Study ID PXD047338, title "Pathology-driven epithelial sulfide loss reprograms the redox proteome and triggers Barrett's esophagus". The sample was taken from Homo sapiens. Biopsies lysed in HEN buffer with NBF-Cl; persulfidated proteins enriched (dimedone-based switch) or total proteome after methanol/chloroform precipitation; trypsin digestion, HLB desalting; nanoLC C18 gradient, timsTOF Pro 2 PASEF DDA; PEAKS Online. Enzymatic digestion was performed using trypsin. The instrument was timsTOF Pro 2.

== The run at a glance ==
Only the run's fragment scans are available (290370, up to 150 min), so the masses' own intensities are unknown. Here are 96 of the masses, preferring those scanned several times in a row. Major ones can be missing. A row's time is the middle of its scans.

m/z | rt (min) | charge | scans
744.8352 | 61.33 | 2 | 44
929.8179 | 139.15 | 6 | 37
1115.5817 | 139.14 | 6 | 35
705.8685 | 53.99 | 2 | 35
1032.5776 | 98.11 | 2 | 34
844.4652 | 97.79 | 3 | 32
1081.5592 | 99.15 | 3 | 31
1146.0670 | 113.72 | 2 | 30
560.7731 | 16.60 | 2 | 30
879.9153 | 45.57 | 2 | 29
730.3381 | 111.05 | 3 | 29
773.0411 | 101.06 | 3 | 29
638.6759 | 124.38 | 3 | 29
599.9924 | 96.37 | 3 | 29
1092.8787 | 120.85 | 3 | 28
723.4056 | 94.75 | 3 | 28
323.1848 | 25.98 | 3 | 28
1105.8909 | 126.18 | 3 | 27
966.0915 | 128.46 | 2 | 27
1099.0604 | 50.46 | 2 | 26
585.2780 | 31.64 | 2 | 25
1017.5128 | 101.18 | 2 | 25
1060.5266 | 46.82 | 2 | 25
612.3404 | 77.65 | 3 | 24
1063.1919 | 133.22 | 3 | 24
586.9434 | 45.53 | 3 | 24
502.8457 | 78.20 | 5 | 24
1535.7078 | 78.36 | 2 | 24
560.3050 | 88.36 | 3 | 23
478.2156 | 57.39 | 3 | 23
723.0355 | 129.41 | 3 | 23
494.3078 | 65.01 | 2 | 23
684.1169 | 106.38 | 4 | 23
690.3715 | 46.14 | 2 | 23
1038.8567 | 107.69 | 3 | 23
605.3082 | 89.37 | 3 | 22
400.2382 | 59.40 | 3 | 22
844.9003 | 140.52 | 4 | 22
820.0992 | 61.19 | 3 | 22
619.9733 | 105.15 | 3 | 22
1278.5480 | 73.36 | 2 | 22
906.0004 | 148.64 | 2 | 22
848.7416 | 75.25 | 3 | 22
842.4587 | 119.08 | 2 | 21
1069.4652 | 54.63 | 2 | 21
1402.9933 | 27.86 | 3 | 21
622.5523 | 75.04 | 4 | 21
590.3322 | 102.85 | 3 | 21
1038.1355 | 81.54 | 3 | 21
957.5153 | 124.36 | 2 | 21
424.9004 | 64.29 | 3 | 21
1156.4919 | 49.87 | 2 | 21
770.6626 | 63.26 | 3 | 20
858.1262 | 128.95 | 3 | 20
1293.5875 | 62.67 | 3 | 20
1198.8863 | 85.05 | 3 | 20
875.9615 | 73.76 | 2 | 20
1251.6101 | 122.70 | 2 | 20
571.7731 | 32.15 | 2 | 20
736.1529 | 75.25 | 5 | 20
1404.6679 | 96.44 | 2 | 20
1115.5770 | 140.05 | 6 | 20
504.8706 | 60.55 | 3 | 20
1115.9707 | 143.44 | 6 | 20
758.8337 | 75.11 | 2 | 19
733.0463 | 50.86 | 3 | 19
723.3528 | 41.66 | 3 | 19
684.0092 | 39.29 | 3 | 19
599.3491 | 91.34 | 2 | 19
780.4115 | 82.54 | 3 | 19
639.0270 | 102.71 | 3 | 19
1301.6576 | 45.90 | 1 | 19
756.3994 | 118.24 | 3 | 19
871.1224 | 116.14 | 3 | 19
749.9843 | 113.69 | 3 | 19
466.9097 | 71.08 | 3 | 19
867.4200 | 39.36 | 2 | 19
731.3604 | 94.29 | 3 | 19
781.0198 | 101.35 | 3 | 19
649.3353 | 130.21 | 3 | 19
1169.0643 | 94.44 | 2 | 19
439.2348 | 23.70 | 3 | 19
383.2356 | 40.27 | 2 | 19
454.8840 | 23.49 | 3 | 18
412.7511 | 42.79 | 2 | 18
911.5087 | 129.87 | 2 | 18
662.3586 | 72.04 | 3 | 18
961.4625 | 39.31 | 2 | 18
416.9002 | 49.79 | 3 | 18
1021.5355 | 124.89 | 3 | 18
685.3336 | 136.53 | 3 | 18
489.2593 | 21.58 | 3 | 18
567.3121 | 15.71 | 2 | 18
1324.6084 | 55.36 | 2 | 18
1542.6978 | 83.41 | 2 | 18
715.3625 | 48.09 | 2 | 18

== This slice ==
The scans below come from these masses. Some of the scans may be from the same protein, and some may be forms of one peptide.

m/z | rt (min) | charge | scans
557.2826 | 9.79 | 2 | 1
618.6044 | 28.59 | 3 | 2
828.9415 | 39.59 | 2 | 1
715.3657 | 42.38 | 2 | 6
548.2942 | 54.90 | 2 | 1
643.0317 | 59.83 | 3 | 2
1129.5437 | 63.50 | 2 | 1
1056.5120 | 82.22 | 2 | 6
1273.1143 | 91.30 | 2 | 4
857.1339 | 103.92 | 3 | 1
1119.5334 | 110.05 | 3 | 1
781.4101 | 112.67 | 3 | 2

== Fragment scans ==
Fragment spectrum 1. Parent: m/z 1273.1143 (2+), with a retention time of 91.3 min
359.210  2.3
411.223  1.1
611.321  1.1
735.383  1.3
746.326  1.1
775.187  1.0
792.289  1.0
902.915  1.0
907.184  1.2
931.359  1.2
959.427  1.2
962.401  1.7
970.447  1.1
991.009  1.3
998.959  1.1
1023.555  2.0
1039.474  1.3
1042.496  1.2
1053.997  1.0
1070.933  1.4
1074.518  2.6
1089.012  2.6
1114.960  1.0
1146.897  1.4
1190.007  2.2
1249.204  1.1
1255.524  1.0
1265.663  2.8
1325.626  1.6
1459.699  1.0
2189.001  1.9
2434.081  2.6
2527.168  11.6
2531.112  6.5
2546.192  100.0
Fragment assignments:
m/z 359.21: y3
m/z 735.38: y6
m/z 1023.56: b10
Proposed peptides:
1) GLVEPVDVVDN(+0.98)ADGTQTVNYVPSR [0.20]
2) GLVEPVDVVDNADGTQTVNYVPSR with an M+1 precursor [0.05]
3) GLVEPVDVVDNADGTQ(+0.98)TVNYVPSR [0.05]

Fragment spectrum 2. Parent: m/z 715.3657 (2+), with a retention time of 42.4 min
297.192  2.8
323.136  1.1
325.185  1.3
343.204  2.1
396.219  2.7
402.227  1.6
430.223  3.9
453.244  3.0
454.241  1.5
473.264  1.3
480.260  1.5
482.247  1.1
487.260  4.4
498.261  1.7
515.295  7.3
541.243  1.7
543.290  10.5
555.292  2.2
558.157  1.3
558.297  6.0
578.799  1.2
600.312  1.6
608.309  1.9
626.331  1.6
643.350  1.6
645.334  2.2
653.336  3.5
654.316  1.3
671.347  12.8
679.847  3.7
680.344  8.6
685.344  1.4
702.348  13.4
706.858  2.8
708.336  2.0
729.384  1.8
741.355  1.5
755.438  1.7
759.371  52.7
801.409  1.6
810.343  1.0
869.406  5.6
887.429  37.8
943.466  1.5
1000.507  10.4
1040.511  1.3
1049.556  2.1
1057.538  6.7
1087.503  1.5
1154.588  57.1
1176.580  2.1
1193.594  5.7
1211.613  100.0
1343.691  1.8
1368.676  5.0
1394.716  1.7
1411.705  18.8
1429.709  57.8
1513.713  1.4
Fragment assignments:
m/z 343.20: y3
m/z 487.26: y5
m/z 558.30: y6
m/z 645.33: y7
m/z 702.35: y8
m/z 759.37: y9
m/z 887.43: y10
m/z 1000.51: y11
m/z 1057.54: y12
m/z 1154.59: y13
m/z 1211.61: y14
m/z 679.85: y15^2+
m/z 543.29: b6
m/z 671.35: b7
m/z 943.47: b11
m/z 1087.50: b13
m/z 741.36: y9-H2O
m/z 869.41: y10-H2O
m/z 1040.51: y12-NH3
m/z 1193.59: y14-H2O
m/z 653.34: b7-H2O
m/z 654.32: b7-NH3
m/z 515.30: a6
m/z 643.35: a7
m/z 706.86: p-NH3^2+
m/z 1429.71: p
m/z 325.19: int(GPGL)
m/z 396.22: int(PGLQ)
m/z 453.24: int(PGLQG)
Proposed peptides:
1) AFGPGLQGGSAGSPAR [0.99]

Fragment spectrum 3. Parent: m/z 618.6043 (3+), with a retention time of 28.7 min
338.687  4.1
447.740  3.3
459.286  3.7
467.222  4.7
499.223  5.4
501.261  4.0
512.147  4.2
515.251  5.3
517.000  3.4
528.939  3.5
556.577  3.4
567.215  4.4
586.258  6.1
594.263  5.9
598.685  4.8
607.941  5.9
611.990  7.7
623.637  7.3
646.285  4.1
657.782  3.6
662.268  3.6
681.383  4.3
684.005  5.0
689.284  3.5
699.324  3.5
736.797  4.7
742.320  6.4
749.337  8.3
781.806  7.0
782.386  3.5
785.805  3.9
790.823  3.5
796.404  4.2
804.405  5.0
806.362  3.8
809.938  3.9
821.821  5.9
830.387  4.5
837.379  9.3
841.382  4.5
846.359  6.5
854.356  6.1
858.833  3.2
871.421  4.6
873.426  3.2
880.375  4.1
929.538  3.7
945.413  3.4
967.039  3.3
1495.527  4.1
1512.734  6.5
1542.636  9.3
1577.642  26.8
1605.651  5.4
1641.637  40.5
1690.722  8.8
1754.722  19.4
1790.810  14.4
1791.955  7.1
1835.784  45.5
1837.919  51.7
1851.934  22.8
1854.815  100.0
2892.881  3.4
Fragment assignments: no assignments
Proposed peptides: unassigned

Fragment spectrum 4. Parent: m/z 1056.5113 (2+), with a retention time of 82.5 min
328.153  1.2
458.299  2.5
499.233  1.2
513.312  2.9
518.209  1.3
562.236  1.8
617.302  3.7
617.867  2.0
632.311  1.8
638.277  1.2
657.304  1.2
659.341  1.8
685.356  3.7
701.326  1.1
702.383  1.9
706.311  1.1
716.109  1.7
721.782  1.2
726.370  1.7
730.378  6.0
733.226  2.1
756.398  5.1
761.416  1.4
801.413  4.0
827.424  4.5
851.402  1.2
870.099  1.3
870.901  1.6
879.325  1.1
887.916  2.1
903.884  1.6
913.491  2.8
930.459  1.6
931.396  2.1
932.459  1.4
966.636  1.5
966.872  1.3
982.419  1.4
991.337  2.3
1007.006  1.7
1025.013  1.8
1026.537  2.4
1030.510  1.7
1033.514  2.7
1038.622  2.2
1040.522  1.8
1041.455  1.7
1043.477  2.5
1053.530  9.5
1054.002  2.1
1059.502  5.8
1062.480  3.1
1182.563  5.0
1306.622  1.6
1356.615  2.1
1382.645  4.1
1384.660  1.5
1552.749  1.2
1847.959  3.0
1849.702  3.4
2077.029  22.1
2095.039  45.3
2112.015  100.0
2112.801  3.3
Fragment assignments:
m/z 513.31: y4
m/z 685.36: y6
m/z 756.40: y7
m/z 827.42: y8
m/z 1053.53: y10
m/z 1182.56: y11
m/z 1382.65: y13
m/z 1552.75: y15
m/z 617.30: b6
m/z 730.38: b7
m/z 801.41: b8
m/z 930.46: b9
m/z 1059.50: b10
m/z 1356.62: b13
m/z 702.38: a7
m/z 2112.02: p
Proposed peptides:
1) LADLM(+15.99)GLAEEPEAAGDPQLR [0.99]

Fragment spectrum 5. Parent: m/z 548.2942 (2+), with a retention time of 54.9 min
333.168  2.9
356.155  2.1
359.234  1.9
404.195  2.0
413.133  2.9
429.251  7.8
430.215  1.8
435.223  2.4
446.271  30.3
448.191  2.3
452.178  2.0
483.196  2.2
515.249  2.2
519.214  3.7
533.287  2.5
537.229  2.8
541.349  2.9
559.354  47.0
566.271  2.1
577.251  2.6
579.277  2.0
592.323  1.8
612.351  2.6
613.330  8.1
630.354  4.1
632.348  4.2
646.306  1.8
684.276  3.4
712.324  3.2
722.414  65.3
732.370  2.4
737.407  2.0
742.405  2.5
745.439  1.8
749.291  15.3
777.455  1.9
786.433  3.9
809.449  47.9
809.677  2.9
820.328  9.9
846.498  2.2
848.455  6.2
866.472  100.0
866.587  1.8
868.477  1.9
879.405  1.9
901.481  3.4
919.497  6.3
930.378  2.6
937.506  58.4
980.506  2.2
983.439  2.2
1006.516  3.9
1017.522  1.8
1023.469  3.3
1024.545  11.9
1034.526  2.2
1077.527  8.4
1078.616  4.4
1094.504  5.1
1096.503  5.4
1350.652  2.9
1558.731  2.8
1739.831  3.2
Fragment assignments:
m/z 446.27: y4
m/z 559.35: y5
m/z 722.41: y6
m/z 809.45: y7
m/z 866.47: y8
m/z 937.51: y9
m/z 1024.55: y10
m/z 537.23: b6
m/z 541.35: y5-H2O
m/z 848.46: y8-H2O
m/z 919.50: y9-H2O
m/z 356.16: b5-H2O
m/z 519.21: b6-H2O
m/z 435.22: int(YISA)
Proposed peptides:
1) ASAGSYISALR [0.99]

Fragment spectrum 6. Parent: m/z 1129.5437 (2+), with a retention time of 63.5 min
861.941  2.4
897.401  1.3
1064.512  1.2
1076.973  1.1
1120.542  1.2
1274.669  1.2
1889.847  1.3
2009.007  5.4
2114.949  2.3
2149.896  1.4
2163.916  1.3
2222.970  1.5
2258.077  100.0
Fragment assignments:
m/z 1274.67: y12
m/z 861.94: y16^2+
m/z 897.40: b8
m/z 1120.54: p-H2O^2+
m/z 2258.08: p
Proposed peptides:
1) YSPTSPTYSPTSPVYTPTSPK [0.60]

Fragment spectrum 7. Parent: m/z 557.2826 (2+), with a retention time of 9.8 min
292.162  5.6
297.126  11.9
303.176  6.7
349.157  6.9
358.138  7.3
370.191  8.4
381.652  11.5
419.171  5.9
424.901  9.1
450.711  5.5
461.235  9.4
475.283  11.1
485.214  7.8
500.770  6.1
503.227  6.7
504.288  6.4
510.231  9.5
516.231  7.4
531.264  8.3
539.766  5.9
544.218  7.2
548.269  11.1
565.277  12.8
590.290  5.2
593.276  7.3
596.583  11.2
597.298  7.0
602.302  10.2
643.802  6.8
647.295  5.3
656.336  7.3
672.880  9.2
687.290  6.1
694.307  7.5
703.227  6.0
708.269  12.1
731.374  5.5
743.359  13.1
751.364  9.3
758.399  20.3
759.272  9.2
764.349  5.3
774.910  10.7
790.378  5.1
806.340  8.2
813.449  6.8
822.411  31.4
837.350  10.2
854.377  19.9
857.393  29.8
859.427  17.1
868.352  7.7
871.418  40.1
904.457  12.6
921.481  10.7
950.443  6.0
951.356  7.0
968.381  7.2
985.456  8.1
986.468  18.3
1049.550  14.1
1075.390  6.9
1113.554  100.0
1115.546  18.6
Fragment assignments:
m/z 475.28: y4
m/z 751.36: y6
m/z 822.41: y7
m/z 985.46: y8
m/z 292.16: b2
m/z 510.23: b4
m/z 854.38: b7
m/z 758.40: y7-CH4SO
m/z 837.35: b7-NH3
m/z 419.17: b7-NH3^2+
m/z 950.44: b8-NH3
m/z 548.27: p-H2O^2+
m/z 1113.55: p
Proposed peptides:
1) KYAM(+15.99)EQSIK [0.99]

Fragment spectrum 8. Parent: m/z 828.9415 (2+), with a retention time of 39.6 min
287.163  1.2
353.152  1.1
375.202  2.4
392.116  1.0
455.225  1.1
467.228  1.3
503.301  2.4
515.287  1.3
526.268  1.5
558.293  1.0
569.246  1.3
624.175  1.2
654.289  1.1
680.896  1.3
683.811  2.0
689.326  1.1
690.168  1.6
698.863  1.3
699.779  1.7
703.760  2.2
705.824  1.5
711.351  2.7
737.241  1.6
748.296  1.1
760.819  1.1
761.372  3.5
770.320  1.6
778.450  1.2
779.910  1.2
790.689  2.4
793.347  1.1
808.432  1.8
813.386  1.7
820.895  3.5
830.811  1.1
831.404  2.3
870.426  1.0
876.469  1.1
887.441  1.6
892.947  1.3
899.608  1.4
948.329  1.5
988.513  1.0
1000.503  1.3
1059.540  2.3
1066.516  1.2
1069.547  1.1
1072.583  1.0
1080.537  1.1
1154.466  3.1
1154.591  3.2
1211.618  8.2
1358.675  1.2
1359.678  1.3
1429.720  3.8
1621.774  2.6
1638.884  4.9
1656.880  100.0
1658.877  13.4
Compared with scan 2, this peptide measures about 227.15 Da heavier. Shared peaks include that scan's y6, y10, y11, y13 and y14.
Fragment assignments:
m/z 558.29: y6
m/z 887.44: y10
m/z 1000.50: y11
m/z 1154.59: y13
m/z 1211.62: y14
m/z 1358.68: y15
m/z 1429.72: y16
m/z 503.30: b5
m/z 1656.88: p
m/z 1359.68: y15 M+1
Proposed peptides:
1) VKAFGPGLQGGSAGSPAR [0.90]

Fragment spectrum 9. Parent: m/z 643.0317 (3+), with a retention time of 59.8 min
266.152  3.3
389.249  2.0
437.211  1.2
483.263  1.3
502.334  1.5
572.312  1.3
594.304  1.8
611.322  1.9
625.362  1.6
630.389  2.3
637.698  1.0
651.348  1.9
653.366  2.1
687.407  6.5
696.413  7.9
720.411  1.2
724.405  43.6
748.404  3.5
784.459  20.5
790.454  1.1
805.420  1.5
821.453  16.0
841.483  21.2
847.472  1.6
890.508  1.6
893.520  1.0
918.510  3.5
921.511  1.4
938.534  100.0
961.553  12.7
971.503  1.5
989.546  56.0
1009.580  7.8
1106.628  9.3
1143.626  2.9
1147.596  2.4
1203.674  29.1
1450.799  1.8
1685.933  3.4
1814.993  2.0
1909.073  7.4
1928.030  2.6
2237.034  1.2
Fragment assignments:
m/z 389.25: y3
m/z 502.33: y4
m/z 630.39: y5
m/z 687.41: y6
m/z 784.46: y7
m/z 841.48: y8
m/z 938.53: y9
m/z 1009.58: y10
m/z 1106.63: y11
m/z 1203.67: y12
m/z 1685.93: y17
m/z 653.37: b6
m/z 724.41: b7
m/z 821.45: b8
m/z 918.51: b9
m/z 989.55: b10
m/z 1143.63: b12
m/z 572.31: b12^2+
m/z 921.51: y9-NH3
m/z 696.41: a7
m/z 961.55: a10
m/z 437.21: int(PGPGQ)
Proposed peptides:
1) LQSRPAAPPAPGPGQLTLR [0.99]

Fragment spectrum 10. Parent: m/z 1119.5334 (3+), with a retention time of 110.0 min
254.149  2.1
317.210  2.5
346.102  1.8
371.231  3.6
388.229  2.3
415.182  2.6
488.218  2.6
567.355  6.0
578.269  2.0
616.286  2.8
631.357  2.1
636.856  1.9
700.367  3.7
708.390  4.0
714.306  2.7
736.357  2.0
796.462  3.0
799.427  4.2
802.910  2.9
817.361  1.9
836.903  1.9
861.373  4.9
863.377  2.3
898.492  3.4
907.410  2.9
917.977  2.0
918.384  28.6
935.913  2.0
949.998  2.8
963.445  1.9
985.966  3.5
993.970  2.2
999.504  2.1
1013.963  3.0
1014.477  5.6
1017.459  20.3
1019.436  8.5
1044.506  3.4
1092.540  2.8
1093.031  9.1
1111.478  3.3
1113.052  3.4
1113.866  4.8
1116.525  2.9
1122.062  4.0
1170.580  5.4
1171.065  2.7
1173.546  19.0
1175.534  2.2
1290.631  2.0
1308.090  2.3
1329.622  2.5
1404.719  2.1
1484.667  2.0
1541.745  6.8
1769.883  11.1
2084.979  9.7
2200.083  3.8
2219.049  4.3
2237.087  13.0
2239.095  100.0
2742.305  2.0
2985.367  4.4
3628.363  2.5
Fragment assignments:
m/z 388.23: y4
m/z 861.37: y8
m/z 918.38: y9
m/z 1017.46: y10
m/z 1116.53: y11
m/z 1173.55: y12
m/z 1329.62: y14
m/z 371.23: b4
m/z 567.36: b6
m/z 796.46: b9
m/z 1541.75: b16
m/z 1769.88: b18
m/z 2084.98: b21
m/z 714.31: y7-H2O
m/z 578.27: y12-H2O^2+
m/z 1171.07: y23-H2O^2+
m/z 1308.09: y26-NH3^2+
m/z 1484.67: y30-H2O^2+
m/z 254.15: b3-H2O
m/z 1113.87: p-NH3^3+
m/z 415.18: int(VEEG)
Proposed peptides:
1) VTAVPVSAADSTEELAEVEEGVGVVGEDNDAAAR [0.90]

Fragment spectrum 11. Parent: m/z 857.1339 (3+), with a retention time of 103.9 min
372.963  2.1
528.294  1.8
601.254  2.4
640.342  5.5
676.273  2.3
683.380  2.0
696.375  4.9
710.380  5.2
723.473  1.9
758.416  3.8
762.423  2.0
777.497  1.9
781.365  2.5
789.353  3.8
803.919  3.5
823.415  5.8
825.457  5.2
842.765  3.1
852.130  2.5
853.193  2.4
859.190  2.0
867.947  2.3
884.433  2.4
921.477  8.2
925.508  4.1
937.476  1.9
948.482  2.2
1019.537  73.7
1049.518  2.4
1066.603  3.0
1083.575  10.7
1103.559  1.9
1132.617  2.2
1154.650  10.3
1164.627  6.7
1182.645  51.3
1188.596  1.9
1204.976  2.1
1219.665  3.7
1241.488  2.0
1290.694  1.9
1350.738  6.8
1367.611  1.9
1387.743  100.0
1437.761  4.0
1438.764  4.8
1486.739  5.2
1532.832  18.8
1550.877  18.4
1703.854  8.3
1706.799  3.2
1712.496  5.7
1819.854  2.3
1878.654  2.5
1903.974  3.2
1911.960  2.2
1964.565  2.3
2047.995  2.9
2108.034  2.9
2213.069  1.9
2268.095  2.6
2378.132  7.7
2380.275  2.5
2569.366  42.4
Fragment assignments:
m/z 823.42: y7
m/z 1019.54: y9
m/z 1132.62: y10
m/z 1219.67: y11
m/z 1290.69: y12
m/z 1387.74: y13
m/z 925.51: b10
m/z 1083.58: b12
m/z 1182.65: b13
m/z 640.34: b14^2+
m/z 1350.74: b15
m/z 1437.76: b16
m/z 1550.88: b17
m/z 921.48: y18-H2O^2+
m/z 1164.63: b13-H2O
m/z 710.38: b16-H2O^2+
m/z 1532.83: b17-H2O
m/z 1154.65: a13
m/z 2569.37: p
m/z 1438.76: b16 M+1
Proposed peptides:
1) VKASGPGLNTTGVPASLPVEFTIDAK [0.90]

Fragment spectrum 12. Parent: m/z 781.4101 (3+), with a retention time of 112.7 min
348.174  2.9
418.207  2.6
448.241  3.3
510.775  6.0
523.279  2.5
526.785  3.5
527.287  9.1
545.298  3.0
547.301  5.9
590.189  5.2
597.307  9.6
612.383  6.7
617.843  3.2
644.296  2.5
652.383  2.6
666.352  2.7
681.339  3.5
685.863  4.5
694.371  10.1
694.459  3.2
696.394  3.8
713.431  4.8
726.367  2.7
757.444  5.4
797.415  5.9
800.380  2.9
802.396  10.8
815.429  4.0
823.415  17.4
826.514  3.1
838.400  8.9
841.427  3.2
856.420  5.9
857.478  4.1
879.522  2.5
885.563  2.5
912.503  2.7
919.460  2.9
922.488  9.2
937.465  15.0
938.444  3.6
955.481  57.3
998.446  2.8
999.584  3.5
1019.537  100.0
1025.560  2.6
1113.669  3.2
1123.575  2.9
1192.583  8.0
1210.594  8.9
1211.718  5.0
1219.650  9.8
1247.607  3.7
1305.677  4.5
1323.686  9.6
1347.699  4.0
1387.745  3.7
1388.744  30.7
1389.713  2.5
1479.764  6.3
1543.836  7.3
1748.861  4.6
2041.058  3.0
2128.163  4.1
Relative to scan 11, this peptide measures about 227.17 Da lighter. Recurring here: that scan's y7, y9, y11 and y13. Moved by the same mass: that scan's b12 to 856.42 (b10 here), b13 to 955.48 (b11 here), b15 to 1123.58 (b13 here), b16 to 1210.59 (b14 here), b17 to 1323.69 (b15 here).
Fragment assignments:
m/z 547.30: y5
m/z 694.37: y6
m/z 823.42: y7
m/z 922.49: y8
m/z 1019.54: y9
m/z 1219.65: y11
m/z 1387.75: y13
m/z 1543.84: y15
m/z 597.31: b7
m/z 856.42: b10
m/z 955.48: b11
m/z 1123.58: b13
m/z 1210.59: b14
m/z 1323.69: b15
m/z 685.86: y13-NH3^2+
m/z 838.40: b10-H2O
m/z 937.47: b11-H2O
m/z 938.44: b11-NH3
m/z 1192.58: b14-H2O
m/z 1305.68: b15-H2O
Proposed peptides:
1) ASGPGLNTTGVPASLPVEFTIDAK [0.90]

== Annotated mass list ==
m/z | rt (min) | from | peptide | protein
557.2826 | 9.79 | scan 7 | KYAM(+15.99)EQSIK | PUF60
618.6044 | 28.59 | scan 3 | unknown | -
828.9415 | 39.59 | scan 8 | VKAFGPGLQGGSAGSPAR | FLNA
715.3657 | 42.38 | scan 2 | AFGPGLQGGSAGSPAR | FLNA
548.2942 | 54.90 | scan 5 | ASAGSYISALR | PSMB8
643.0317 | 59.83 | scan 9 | LQSRPAAPPAPGPGQLTLR | VAT1
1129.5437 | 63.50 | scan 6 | YSPTSPTYSPTSPVYTPTSPK (uncertain) | POLR2A, if the peptide is right
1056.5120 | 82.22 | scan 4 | LADLM(+15.99)GLAEEPEAAGDPQLR | TTC22
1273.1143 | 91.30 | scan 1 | GLVEPVDVVDN(+0.98)ADGTQTVNYVPSR (only a guess) | FLNA, if the peptide is right
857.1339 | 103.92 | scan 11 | VKASGPGLNTTGVPASLPVEFTIDAK | FLNA
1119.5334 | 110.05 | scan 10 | VTAVPVSAADSTEELAEVEEGVGVVGEDNDAAAR | MPHOSPH8
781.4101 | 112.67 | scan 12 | ASGPGLNTTGVPASLPVEFTIDAK | FLNA

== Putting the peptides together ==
- Scans 2, 8, 11 and 12: 4 peptides of Filamin-A (FLNA, P21333). These scans cover residues 1070-1087 and 1548-1573 of its 2647 residues. Scan 1 may belong here too.